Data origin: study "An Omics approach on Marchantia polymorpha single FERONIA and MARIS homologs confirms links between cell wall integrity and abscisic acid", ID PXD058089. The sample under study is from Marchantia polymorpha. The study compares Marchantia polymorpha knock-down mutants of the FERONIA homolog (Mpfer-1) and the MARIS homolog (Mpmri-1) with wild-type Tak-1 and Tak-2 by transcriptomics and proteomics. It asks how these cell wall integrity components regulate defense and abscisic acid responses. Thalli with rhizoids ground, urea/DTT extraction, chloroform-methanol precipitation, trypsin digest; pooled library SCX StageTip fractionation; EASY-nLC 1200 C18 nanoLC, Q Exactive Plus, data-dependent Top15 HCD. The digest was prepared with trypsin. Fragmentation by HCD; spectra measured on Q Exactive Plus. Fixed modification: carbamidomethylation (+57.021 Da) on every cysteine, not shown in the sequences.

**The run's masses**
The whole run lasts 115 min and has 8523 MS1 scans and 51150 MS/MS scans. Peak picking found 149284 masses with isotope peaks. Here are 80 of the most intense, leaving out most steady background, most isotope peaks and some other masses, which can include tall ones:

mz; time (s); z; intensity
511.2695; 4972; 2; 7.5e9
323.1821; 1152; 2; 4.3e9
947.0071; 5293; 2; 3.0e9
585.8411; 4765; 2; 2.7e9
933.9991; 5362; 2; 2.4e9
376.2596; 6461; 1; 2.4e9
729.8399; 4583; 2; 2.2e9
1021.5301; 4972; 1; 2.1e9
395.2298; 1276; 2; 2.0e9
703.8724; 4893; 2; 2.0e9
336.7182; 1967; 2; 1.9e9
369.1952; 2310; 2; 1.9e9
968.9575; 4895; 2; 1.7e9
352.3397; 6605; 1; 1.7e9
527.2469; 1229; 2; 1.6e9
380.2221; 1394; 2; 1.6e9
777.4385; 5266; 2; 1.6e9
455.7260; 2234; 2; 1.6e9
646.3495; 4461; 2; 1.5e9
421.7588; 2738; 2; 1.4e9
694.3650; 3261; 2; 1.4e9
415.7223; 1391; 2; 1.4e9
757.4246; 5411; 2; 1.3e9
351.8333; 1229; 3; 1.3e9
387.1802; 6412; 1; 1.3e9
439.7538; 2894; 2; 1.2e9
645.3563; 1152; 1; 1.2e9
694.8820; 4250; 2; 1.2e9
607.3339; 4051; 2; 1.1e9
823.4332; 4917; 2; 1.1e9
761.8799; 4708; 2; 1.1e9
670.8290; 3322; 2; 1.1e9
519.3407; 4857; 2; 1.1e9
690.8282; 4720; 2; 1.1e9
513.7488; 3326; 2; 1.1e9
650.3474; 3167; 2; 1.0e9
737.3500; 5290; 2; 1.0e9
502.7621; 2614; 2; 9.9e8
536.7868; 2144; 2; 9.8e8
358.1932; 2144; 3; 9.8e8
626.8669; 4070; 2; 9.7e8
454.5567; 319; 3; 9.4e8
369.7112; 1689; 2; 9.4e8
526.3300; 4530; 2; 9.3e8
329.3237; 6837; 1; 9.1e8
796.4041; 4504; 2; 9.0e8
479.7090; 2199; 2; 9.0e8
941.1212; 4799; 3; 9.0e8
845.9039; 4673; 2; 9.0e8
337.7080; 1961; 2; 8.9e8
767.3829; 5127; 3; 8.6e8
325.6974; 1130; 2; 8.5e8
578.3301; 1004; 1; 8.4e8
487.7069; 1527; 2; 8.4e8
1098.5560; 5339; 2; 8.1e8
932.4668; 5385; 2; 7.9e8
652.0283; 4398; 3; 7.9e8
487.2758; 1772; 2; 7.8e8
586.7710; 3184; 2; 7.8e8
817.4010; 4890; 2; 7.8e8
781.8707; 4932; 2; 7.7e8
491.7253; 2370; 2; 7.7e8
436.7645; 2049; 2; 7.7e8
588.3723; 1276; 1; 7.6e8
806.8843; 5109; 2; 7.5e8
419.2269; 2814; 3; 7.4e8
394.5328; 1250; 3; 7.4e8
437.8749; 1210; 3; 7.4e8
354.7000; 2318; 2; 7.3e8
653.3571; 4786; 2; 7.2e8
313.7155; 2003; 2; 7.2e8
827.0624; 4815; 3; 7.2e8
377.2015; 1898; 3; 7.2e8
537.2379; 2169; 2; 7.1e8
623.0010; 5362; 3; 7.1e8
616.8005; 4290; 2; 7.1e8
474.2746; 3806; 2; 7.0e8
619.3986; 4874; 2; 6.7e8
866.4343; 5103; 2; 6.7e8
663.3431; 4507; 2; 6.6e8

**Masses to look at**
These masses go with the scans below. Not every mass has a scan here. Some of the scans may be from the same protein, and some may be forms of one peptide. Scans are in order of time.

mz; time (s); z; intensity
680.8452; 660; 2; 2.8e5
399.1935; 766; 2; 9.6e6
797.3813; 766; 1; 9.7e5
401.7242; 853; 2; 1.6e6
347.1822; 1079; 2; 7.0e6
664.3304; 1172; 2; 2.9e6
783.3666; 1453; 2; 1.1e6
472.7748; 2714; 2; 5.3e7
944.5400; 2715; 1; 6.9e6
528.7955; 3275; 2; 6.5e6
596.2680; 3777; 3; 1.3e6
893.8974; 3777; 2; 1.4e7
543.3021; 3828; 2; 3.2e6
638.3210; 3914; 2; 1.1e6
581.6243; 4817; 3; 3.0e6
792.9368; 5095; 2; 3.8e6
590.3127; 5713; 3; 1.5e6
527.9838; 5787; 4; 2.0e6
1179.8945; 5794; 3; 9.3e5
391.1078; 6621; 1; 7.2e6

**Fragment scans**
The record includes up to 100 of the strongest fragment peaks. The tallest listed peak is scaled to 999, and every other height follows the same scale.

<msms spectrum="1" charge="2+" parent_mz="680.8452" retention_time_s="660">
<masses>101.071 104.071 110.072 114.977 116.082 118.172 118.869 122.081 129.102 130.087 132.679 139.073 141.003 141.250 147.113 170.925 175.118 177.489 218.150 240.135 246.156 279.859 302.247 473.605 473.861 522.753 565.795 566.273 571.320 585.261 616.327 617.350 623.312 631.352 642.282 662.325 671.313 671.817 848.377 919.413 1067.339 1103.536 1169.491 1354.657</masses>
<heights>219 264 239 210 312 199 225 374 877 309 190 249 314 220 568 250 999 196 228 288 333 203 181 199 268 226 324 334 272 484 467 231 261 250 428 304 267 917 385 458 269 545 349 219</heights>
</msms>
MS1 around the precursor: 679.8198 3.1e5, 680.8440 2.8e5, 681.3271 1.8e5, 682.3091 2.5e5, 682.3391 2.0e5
Shortlist:
1. KELAASGGNSAEAR (90%)
Protein: Protein CHUP1, chloroplastic (AXG93_1593s1130, A0A176WMQ7)
Interpreted peaks:
ion	m/z
y1	175.12
b2-H2O	240.14
y2	246.16
b13-NH3(2+)	585.26
y9	848.38
y10	919.41
y12	1103.54

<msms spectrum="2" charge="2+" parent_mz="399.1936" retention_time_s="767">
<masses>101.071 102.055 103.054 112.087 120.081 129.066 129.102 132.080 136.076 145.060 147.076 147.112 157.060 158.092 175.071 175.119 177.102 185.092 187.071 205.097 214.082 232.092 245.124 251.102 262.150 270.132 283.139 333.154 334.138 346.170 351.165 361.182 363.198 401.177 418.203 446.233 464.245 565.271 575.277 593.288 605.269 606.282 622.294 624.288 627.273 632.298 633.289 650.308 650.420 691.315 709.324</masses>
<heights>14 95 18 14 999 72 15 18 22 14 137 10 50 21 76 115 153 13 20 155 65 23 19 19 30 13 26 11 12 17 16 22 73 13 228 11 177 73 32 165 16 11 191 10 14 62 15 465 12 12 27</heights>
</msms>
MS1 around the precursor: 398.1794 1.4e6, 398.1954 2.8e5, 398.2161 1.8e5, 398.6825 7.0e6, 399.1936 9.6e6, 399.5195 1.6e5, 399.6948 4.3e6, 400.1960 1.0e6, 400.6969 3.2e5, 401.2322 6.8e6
Shortlist:
1. FGETTSR (99%)
Protein: Uncharacterized protein (MARPO_0030s0051, A0A2R6X872)
Interpreted peaks:
ion	m/z
immonium E	102.06
immonium R-NH3	112.09
immonium F	120.08
y1-NH3	158.09
y1	175.12
a2	177.10
int(GE)	187.07
b2	205.10
y2-NH3	245.12
y2	262.15
b3	334.14
y3-NH3	346.17
y3	363.20
y4-H2O	446.23
y4	464.25
y5-H2O	575.28
y5	593.29
y6-H2O	632.30
y6	650.31
Probably co-isolated: SSGFGADR/2 at m/z 398.68, with b2 175.07, b3 232.09, y3 361.18, y4 418.20, y5 565.27, y6 622.29, y7 709.32

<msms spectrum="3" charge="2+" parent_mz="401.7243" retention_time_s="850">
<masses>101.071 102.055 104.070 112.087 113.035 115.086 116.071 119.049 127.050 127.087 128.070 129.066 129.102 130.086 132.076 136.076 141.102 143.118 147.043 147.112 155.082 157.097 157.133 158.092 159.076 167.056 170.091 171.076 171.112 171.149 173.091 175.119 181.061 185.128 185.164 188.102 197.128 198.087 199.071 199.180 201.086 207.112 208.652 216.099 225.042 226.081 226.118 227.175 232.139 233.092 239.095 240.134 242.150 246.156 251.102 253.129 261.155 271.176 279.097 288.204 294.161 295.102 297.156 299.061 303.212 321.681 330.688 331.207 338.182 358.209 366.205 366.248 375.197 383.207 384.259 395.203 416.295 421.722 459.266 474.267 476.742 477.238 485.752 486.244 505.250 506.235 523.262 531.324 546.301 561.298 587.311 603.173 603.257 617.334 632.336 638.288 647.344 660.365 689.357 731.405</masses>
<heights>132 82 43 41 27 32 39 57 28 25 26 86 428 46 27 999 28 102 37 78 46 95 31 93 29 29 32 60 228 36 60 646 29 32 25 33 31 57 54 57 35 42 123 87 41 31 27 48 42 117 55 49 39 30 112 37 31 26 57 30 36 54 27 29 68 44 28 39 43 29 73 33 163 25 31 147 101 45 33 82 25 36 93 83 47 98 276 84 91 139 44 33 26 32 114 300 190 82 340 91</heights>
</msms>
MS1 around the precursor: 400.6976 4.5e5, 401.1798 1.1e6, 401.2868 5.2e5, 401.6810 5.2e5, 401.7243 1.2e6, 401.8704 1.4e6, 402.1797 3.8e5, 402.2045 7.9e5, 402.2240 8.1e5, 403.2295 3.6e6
Shortlist:
1. LGASVGGNK (99%)
Protein: Protein CHUP1, chloroplastic (AXG93_1593s1130, A0A176WMQ7)
Interpreted peaks:
ion	m/z
y1-H2O	129.10
y1-NH3	130.09
a2	143.12
y1	147.11
b2	171.11
y4(2+)	188.10
b3	242.15
y2	261.16
y4	375.20
y5	474.27
y6	561.30
y7	632.34
y8	689.36

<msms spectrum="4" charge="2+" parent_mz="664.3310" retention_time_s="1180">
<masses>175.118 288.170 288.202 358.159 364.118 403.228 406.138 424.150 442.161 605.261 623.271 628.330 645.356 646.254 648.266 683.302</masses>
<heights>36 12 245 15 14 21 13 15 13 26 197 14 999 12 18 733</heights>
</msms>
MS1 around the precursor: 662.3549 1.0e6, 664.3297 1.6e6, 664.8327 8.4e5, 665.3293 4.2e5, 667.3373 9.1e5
Shortlist: unassigned

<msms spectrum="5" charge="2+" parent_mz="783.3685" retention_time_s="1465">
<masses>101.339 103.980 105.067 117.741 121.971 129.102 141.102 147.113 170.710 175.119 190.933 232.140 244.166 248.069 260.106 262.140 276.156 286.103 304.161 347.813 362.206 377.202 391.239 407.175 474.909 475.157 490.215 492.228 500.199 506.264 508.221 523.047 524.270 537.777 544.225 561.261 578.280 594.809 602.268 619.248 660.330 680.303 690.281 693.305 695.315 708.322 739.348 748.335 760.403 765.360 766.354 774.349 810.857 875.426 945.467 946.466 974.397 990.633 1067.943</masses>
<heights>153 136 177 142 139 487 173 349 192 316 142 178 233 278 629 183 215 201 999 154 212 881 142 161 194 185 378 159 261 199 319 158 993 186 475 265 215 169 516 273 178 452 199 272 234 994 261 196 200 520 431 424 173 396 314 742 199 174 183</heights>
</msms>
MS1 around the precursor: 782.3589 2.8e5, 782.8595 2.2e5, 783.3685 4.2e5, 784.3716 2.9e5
Shortlist: unknown

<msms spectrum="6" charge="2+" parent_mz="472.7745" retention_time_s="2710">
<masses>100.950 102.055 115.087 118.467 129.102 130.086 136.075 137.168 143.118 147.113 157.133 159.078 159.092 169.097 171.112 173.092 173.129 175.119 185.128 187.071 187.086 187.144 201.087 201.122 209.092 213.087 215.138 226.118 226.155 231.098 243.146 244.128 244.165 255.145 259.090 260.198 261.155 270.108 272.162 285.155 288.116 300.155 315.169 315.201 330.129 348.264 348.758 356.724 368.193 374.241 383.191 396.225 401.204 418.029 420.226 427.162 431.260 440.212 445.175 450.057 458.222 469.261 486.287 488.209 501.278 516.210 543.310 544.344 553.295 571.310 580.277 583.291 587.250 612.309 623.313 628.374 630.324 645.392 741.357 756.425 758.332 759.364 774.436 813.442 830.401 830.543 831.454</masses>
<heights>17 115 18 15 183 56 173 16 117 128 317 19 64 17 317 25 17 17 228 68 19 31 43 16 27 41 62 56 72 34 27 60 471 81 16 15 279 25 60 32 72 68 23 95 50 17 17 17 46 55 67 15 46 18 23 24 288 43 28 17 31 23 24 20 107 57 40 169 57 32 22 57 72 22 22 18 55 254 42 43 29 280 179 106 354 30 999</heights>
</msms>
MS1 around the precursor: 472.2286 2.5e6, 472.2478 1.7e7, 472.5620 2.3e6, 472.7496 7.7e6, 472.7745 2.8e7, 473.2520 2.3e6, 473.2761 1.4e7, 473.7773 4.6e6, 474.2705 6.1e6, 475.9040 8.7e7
Shortlist:
1. IGETLGINK (99%)
Protein: Dehydrin (AXG93_2931s1100, A0A176VVN3)
Interpreted peaks:
ion	m/z
immonium E	102.06
y1-H2O	129.10
y1-NH3	130.09
a2	143.12
y1	147.11
int(GE-CO)	159.08
b2	171.11
int(GE)	187.07
int(TL-CO)	187.14
int(ET-H2O)	213.09
int(TL)	215.14
int(ET)	231.10
y2-H2O	243.15
y2-NH3	244.13
y2	261.16
int(GET-H2O)	270.11
a3	272.16
int(GIN)	285.16
int(GET)	288.12
b3	300.16
y3	374.24
b4-H2O	383.19
b4	401.20
y4	431.26
a6	543.31
y5	544.34
b6-H2O	553.30
b6	571.31
y6	645.39
y7-H2O	756.43
y7	774.44
y8-H2O	813.44
y8	831.45
Probably co-isolated: IAEEWAPK/2 at m/z 472.25, with b2 185.13, y2 244.17, y3 315.20, y4 501.28, y5 630.32, y6 759.36, y7 830.40

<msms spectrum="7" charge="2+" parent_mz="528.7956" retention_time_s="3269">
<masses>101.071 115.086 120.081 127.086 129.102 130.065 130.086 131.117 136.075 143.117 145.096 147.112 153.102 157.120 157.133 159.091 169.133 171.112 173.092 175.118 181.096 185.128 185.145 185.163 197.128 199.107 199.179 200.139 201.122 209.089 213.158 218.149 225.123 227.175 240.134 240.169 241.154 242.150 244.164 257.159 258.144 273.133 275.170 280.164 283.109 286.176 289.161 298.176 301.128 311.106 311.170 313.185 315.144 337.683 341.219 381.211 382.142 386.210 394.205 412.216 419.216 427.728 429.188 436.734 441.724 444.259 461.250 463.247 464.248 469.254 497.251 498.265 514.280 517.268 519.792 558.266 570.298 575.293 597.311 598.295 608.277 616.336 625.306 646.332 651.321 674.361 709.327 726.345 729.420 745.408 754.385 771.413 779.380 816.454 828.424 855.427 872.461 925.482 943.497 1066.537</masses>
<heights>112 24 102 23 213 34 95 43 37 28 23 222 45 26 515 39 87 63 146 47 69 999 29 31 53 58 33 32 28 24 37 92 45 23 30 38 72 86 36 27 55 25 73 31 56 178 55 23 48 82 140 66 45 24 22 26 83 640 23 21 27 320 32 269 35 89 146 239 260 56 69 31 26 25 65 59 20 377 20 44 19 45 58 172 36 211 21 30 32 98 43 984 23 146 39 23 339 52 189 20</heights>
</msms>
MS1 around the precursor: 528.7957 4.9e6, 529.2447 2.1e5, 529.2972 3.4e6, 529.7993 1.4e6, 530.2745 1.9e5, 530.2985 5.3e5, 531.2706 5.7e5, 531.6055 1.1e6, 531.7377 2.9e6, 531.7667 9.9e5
Shortlist:
1. IATPVNWQK (99%)
Protein: Peroxiredoxin (AXG93_1487s1140, A0A176WN47)
Interpreted peaks:
ion	m/z
immonium Q	101.07
y1-H2O	129.10
y1-NH3	130.09
int(AT-CO)	145.10
y1	147.11
a2	157.13
immonium W	159.09
int(PV-CO)	169.13
int(TP-CO)	171.11
int(AT)	173.09
int(TP-H2O)	181.10
b2	185.13
int(PV)	197.13
int(TP)	199.11
y2-H2O	257.16
y2-NH3	258.14
int(NW-CO)	273.13
y2	275.17
int(TPV-H2O)	280.16
b3	286.18
int(TPV)	298.18
int(NW)	301.13
int(PVN)	311.17
int(WQ)	315.14
y5(2+)	337.68
y6(2+)	386.21
int(TPVN)	412.22
y7-H2O(2+)	427.73
int(NWQ)	429.19
y7(2+)	436.73
y3	461.25
y8-H2O(2+)	463.25
int(PVNW)	497.25
precursor-H2O(2+)	519.79
y4-NH3	558.27
y4	575.29
int(PVNWQ)	625.31
y5	674.36
y6-NH3	754.39
y6	771.41
y7-NH3	855.43
y7	872.46
y8-H2O	925.48
y8	943.50

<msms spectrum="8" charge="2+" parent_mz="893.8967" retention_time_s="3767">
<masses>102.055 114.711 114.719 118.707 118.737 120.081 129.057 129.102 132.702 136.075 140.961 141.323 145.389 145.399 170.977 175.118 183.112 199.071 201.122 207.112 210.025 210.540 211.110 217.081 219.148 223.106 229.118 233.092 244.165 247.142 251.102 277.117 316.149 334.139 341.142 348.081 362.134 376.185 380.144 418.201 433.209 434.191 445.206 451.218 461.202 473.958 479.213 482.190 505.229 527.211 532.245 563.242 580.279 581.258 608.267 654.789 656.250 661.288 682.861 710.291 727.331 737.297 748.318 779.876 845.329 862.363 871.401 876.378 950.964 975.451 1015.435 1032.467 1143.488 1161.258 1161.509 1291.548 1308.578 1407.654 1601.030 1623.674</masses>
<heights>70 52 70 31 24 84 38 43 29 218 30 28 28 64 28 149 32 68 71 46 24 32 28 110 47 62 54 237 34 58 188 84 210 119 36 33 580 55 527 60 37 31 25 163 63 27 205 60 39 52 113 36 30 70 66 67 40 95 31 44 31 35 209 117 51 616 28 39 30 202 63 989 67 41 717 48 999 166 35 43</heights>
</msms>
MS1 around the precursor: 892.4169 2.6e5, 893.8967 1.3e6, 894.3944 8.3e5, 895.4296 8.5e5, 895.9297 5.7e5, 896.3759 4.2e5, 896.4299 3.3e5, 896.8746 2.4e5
Shortlist:
1. YSEVFEGINSENNER (99%)
Protein: non-specific serine/threonine protein kinase (AXG93_1617s1020, A0A176W6M7)
Interpreted peaks:
ion	m/z
immonium E	102.06
immonium F	120.08
immonium Y	136.08
y1	175.12
int(SE-H2O)	199.07
int(EV-CO)	201.12
int(SE)	217.08
int(VF-CO)	219.15
a2	223.11
int(EV)	229.12
b2-H2O	233.09
int(VF)	247.14
b2	251.10
int(FE)	277.12
int(SEV)	316.15
int(FEG)	334.14
b3-H2O	362.13
int(EVF)	376.19
b3	380.14
y3	418.20
int(VFEG)	433.21
a4	451.22
b4-H2O	461.20
b4	479.21
int(EVFE)	505.23
y4	532.25
y10(2+)	581.26
b5-H2O	608.27
y11(2+)	654.79
y5	661.29
y6	748.32
y7-NH3	845.33
y7	862.36
y8	975.45
y9-NH3	1015.44
y9	1032.47
y10	1161.51
y11-NH3	1291.55
y11	1308.58
y12	1407.65

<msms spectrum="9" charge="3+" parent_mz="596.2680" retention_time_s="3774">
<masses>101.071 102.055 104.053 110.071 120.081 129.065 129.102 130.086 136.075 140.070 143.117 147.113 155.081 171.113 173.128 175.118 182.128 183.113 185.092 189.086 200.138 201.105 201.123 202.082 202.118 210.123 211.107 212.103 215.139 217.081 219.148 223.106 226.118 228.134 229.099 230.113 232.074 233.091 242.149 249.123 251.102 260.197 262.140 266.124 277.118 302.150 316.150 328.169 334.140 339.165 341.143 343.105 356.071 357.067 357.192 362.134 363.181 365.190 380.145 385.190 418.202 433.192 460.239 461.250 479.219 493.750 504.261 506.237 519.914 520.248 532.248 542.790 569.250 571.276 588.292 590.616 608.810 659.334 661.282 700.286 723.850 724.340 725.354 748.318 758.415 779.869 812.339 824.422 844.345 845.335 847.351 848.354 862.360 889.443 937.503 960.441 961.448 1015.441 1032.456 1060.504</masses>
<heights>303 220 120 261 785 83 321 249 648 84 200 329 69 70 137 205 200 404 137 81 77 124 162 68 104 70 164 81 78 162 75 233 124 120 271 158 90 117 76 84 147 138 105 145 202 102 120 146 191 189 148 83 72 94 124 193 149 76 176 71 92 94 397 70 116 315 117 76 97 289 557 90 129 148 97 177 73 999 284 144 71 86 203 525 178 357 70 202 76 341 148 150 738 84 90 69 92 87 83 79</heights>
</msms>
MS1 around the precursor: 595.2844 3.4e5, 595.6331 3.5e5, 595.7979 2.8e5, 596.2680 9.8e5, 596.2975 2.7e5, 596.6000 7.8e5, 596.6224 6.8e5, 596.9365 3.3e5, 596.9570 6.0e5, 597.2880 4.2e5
Same neutral mass as scan 8, in a different charge state and at about the same time. The peaks in common include that scan's b4, y1, y3, y4, y5, y6, y7 and y9.
Shortlist:
1. YSEVFEGINSENNER (99%)
Protein: non-specific serine/threonine protein kinase (AXG93_1617s1020, A0A176W6M7)
Interpreted peaks:
ion	m/z
immonium E	102.06
immonium F	120.08
immonium Y	136.08
y1	175.12
a2	223.11
b2-H2O	233.09
b2	251.10
int(SEV)	316.15
int(FEG)	334.14
b3-H2O	362.13
b3	380.15
y3	418.20
b4	479.22
y4	532.25
y5	661.28
y6	748.32
b7	812.34
y7-H2O	844.35
y7-NH3	845.34
y7	862.36
y9-NH3	1015.44
y9	1032.46

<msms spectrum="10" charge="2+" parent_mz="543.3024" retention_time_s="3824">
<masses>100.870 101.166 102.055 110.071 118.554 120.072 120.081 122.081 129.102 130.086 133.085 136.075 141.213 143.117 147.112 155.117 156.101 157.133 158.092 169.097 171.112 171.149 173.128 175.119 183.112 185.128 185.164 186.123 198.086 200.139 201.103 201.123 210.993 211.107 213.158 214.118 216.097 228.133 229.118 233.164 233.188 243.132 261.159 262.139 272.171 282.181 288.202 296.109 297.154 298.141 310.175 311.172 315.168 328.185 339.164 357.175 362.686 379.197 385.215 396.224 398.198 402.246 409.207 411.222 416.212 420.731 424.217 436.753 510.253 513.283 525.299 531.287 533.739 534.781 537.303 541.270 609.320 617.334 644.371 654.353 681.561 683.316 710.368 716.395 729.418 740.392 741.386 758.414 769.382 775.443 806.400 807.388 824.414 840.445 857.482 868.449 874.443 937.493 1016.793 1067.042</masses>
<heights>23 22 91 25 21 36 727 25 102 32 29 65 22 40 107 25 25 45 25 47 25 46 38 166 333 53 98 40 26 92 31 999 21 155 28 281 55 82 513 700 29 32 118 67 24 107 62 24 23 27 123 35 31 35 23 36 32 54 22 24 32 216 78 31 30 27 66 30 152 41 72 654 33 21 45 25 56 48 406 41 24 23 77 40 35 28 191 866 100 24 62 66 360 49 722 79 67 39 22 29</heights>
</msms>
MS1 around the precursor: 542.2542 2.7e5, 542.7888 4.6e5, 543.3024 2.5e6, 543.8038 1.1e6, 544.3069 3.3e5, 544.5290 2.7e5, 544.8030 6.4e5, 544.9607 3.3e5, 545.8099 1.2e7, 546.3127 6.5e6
Shortlist:
1. EVVNIENLR (99%)
Protein: Protein CHUP1, chloroplastic (AXG93_1593s1130, A0A176WMQ7)
Interpreted peaks:
ion	m/z
a1	102.06
y1-NH3	158.09
y1	175.12
int(VN-CO)	186.12
int(NI-CO)	200.14
a2	201.12
b2-H2O	211.11
int(VN)	214.12
int(NI)	228.13
b2	229.12
int(IE)	243.13
y2	288.20
b3-H2O	310.18
b3	328.19
int(NIE-H2O)	339.16
int(NIE)	357.18
y3-NH3	385.22
y3	402.25
y7-NH3(2+)	420.73
b4-H2O	424.22
y4	531.29
precursor-NH3(2+)	534.78
b5-H2O	537.30
y5	644.37
y6-NH3	741.39
y6	758.41
y7	857.48

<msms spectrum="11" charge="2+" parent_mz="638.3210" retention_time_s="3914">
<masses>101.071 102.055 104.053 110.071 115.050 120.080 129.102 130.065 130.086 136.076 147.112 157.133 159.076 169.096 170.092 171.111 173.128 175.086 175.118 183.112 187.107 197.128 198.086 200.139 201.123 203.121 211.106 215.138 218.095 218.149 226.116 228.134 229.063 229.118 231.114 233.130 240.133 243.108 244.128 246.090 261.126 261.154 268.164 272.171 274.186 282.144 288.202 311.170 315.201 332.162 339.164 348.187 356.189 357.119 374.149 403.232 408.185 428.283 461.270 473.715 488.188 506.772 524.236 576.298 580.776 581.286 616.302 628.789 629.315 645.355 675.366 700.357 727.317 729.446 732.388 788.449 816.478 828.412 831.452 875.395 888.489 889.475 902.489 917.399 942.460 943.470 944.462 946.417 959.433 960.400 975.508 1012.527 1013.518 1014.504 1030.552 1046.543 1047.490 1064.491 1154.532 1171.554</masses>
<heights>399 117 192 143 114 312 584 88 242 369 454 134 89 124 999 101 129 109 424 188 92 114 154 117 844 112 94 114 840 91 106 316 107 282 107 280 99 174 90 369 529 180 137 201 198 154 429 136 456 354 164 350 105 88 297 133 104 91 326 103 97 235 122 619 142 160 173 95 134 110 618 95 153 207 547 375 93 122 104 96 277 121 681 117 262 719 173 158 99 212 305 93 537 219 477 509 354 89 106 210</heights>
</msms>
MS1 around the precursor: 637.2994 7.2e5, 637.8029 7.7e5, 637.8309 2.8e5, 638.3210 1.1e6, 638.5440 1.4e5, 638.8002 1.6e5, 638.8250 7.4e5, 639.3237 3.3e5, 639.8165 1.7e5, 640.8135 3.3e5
Shortlist:
1. NMQNLVDLSNK (99%)
Protein: Patatin (Mp_5g21740, A0AAF6BKW0)
Interpreted peaks:
ion	m/z
immonium Q	101.07
immonium M	104.05
y1-H2O	129.10
y1-NH3	130.09
y1	147.11
a2	218.10
b2-NH3	229.06
y2-NH3	244.13
b2	246.09
y2	261.15
y3	348.19
int(QNL)	356.19
b3-NH3	357.12
b3	374.15
y4	461.27
b4	488.19
y9-H2O(2+)	506.77
y5	576.30
precursor-H2O(2+)	629.32
y6	675.37
y7	788.45
y8	902.49
y9-NH3	1013.52
y9	1030.55

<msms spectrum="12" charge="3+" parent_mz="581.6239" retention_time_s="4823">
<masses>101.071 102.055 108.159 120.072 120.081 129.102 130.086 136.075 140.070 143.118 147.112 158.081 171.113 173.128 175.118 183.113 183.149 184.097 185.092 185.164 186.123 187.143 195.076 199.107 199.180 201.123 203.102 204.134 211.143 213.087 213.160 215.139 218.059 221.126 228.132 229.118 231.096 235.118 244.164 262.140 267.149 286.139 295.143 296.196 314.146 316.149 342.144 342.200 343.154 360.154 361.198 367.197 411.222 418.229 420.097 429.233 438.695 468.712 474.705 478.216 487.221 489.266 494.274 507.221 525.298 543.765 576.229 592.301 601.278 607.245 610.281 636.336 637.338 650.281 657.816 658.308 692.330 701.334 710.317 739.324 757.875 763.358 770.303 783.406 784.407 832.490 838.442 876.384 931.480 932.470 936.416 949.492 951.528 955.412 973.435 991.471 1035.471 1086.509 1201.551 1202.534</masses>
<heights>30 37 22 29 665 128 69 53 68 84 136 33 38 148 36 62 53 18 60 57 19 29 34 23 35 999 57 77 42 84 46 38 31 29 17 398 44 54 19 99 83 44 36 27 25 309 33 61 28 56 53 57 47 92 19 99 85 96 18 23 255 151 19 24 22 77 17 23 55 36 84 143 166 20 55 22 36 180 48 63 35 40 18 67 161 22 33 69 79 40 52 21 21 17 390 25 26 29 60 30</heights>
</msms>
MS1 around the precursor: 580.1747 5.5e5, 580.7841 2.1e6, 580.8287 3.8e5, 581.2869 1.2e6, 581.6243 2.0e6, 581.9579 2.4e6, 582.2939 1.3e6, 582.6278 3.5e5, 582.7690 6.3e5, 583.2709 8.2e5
Shortlist:
1. DLISLDLPHEGGEYGK (99%)
Protein: Protein CHUP1, chloroplastic (AXG93_1593s1130, A0A176WMQ7)
Interpreted peaks:
ion	m/z
immonium E	102.06
y1-H2O	129.10
y1-NH3	130.09
immonium Y	136.08
y1	147.11
int(LP-CO)	183.15
y2-H2O	186.12
a2	201.12
y2	204.13
int(LP)	211.14
b2	229.12
int(PH)	235.12
int(SLD)	316.15
b3	342.20
y3	367.20
b4-H2O	411.22
b4	429.23
y8(2+)	438.70
y9-H2O(2+)	478.22
y9(2+)	487.22
y10(2+)	543.77
y11(2+)	601.28
int(PHEGGE)	607.25
y6	610.28
y12(2+)	657.82
y13-H2O(2+)	692.33
y13(2+)	701.33
y7	739.32
y14(2+)	757.88
y8	876.38
y9	973.44
y10	1086.51
y11	1201.55
Probably co-isolated: ETFFFAGVDK/2 at m/z 580.79, with b2 231.10, y2 262.14, y4 418.23, y5 489.27, y6 636.34, y7 783.41

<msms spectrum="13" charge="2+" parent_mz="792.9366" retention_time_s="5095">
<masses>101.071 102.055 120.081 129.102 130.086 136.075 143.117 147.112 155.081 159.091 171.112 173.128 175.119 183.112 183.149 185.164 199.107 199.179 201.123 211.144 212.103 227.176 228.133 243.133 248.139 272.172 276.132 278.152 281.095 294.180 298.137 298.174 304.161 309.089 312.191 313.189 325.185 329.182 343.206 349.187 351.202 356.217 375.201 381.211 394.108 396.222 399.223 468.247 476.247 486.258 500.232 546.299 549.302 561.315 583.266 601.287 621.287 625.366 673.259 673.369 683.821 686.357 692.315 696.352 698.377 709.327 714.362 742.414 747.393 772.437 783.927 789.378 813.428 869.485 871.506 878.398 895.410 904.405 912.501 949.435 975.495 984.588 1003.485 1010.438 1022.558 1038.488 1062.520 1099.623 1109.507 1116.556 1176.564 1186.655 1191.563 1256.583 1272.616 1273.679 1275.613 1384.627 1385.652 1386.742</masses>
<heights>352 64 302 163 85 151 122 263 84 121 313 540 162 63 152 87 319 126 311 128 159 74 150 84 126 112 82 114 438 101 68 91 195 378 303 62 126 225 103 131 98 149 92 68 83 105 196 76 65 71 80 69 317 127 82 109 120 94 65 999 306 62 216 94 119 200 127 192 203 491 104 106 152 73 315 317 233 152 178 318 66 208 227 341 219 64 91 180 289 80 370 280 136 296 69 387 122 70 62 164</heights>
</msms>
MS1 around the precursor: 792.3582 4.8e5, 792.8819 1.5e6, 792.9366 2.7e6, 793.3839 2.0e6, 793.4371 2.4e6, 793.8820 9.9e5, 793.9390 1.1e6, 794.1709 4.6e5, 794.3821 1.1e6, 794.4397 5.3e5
Shortlist:
1. TPLSSDLVVPNLAMK (99%)
Protein: E3 ubiquitin-protein ligase CHIP (AXG93_1175s1060, A0A176VNA1)
Interpreted peaks:
ion	m/z
y1-H2O	129.10
y1-NH3	130.09
y1	147.11
a2	171.11
b2	199.11
y2	278.15
b3-H2O	294.18
int(PLS)	298.17
b3	312.19
int(PNL)	325.19
y3	349.19
b4-H2O	381.21
int(PNLA)	396.22
b4	399.22
b5-H2O	468.25
b5	486.26
int(PLSSD)	500.23
b6-H2O	583.27
b6	601.29
y6	673.37
b7-H2O	696.35
b7	714.36
y14(2+)	742.41
y7	772.44
precursor-H2O(2+)	783.93
b8	813.43
y8	871.51
b9	912.50
y9	984.59
y10	1099.62
y11	1186.66
y12	1273.68
Probably co-isolated: TVQFVDWCPTGFK/2 at m/z 792.88, with b2 201.12, b3 329.18, y3 351.20, b4 476.25, y5 549.30, y7 895.41, y8 1010.44, y9 1109.51, y11 1384.63

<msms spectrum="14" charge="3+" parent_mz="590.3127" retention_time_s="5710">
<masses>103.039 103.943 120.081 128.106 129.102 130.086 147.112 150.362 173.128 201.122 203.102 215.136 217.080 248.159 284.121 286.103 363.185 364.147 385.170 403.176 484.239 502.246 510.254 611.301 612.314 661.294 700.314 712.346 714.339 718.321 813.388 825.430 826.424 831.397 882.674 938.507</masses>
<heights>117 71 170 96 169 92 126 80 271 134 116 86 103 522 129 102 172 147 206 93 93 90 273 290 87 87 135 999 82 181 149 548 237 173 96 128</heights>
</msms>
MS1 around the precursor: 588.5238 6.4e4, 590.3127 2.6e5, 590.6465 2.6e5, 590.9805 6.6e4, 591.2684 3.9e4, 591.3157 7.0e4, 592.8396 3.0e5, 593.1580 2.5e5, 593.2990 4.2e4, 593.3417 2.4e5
Shortlist:
1. VTDSVTDLLITTFDTK (99%)
Protein: Patatin (Mp_5g21740, A0AAF6BKW0)
Interpreted peaks:
ion	m/z
immonium F	120.08
y1-H2O	129.10
y1-NH3	130.09
y1	147.11
a2	173.13
b2	201.12
int(TT)	203.10
int(IT)	215.14
int(TD)	217.08
y2	248.16
y3	363.19
int(TFD)	364.15
b4-H2O	385.17
b4	403.18
b5-H2O	484.24
b5	502.25
y4	510.25
y5	611.30
b7-H2O	700.31
y6	712.35
b7	718.32
b8-H2O	813.39
y7	825.43
y15-H2O(2+)	826.42
b8	831.40
y8	938.51

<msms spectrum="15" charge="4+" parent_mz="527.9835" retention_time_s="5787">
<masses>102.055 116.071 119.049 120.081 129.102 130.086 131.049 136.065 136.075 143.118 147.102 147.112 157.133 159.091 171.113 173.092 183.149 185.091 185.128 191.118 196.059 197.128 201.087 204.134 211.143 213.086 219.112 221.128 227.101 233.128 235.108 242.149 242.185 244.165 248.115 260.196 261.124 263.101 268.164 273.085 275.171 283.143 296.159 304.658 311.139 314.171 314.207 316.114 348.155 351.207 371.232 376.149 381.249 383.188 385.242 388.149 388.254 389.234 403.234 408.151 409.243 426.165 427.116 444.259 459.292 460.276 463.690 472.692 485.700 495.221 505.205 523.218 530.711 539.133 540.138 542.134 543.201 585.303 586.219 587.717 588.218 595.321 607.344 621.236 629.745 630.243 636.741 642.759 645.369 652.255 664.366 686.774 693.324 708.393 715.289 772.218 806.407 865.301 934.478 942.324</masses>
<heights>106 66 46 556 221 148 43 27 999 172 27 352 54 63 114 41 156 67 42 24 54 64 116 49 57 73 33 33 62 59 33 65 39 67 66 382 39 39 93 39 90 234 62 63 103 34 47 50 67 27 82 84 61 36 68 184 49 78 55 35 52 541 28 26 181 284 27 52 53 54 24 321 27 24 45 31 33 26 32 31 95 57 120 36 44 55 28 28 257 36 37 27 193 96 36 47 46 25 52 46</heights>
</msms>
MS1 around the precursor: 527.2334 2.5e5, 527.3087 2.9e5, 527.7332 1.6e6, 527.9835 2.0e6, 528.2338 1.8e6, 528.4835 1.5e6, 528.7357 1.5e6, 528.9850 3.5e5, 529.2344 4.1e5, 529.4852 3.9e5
Shortlist: no confident match

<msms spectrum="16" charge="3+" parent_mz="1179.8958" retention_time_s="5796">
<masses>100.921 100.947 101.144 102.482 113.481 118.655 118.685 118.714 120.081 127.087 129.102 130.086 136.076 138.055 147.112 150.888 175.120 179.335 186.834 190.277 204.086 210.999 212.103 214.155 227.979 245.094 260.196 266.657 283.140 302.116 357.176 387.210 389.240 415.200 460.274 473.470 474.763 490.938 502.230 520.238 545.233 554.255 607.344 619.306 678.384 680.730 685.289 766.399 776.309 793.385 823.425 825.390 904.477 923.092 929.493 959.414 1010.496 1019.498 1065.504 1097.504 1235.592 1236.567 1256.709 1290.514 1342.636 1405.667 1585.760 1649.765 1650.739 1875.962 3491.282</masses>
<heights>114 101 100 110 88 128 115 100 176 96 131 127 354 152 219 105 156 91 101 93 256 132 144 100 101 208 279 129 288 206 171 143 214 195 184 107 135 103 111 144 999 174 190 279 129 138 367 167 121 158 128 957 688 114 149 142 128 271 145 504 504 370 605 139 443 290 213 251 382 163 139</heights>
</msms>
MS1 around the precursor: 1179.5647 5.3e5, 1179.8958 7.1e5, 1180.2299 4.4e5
Shortlist:
1. IGGGPLGDVAGDGLYPGGAFDPM[Oxidation]GLSEDPEAFAELK selected as M+2 (85%)
2. anything else (15%)
Protein: Chlorophyll a-b binding protein, chloroplastic (AXG93_731s1240, A0A176VQL4)
Interpreted peaks:
ion	m/z
immonium F	120.08
y1-H2O	129.10
y1-NH3	130.09
immonium Y	136.08
y1	147.11
int(GGP)	212.10
y2	260.20
int(PGGA)	283.14
int(PM[Oxidation]G)	302.12
y3	389.24
int(PM[Oxidation]GL)	415.20
y4	460.27
int(PM[Oxidation]GLS)	502.23
int(PGGAFD)	545.23
y5	607.34
y6	678.38
b9	766.40
y15-CH4SO(2+)	793.39
y15(2+)	825.39
y8	904.48
y9	1019.50
y21-CH4SO(2+)	1065.50
y21(2+)	1097.50
y11	1235.59
y13	1405.67
y15	1649.77

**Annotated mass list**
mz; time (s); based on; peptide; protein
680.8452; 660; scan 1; KELAASGGNSAEAR; Protein CHUP1, chloroplastic (A0A176WMQ7)
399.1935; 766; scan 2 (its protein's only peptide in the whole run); FGETTSR; Uncharacterized protein (A0A2R6X872) (rests on one peptide)
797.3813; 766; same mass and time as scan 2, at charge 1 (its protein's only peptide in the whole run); FGETTSR; Uncharacterized protein (A0A2R6X872) (rests on one peptide)
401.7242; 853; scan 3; LGASVGGNK; Protein CHUP1, chloroplastic (A0A176WMQ7)
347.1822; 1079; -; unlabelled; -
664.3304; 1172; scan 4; unlabelled; -
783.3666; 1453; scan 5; unlabelled; -
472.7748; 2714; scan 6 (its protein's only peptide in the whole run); IGETLGINK; Dehydrin (A0A176VVN3) (rests on one peptide)
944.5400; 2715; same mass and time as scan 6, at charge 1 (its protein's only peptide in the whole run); IGETLGINK; Dehydrin (A0A176VVN3) (rests on one peptide)
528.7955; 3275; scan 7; IATPVNWQK; Peroxiredoxin (A0A176WN47)
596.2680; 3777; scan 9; YSEVFEGINSENNER; non-specific serine/threonine protein kinase (A0A176W6M7)
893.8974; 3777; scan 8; YSEVFEGINSENNER; non-specific serine/threonine protein kinase (A0A176W6M7)
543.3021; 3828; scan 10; EVVNIENLR; Protein CHUP1, chloroplastic (A0A176WMQ7)
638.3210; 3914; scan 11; NMQNLVDLSNK; Patatin (A0AAF6BKW0)
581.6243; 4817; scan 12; DLISLDLPHEGGEYGK; Protein CHUP1, chloroplastic (A0A176WMQ7)
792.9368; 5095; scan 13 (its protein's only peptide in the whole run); TPLSSDLVVPNLAMK; E3 ubiquitin-protein ligase CHIP (A0A176VNA1) (rests on one peptide)
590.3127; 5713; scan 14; VTDSVTDLLITTFDTK; Patatin (A0AAF6BKW0)
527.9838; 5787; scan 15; unlabelled; -
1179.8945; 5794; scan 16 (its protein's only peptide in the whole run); IGGGPLGDVAGDGLYPGGAFDPM[Oxidation]GLSEDPEAFAELK selected as M+2; Chlorophyll a-b binding protein, chloroplastic (A0A176VQL4) (rests on one peptide)
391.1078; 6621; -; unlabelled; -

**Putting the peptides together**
- Scans 1, 3, 10 and 12: 4 peptides of Protein CHUP1, chloroplastic (AXG93_1593s1130, A0A176WMQ7). These scans cover residues 103-118, 270-278, 774-782 and 803-816 of its 1056 residues.
- Scans 11 and 14: 2 peptides of Patatin (Mp_5g21740, A0AAF6BKW0). These scans cover residues 216-231 and 418-428 of its 500 residues.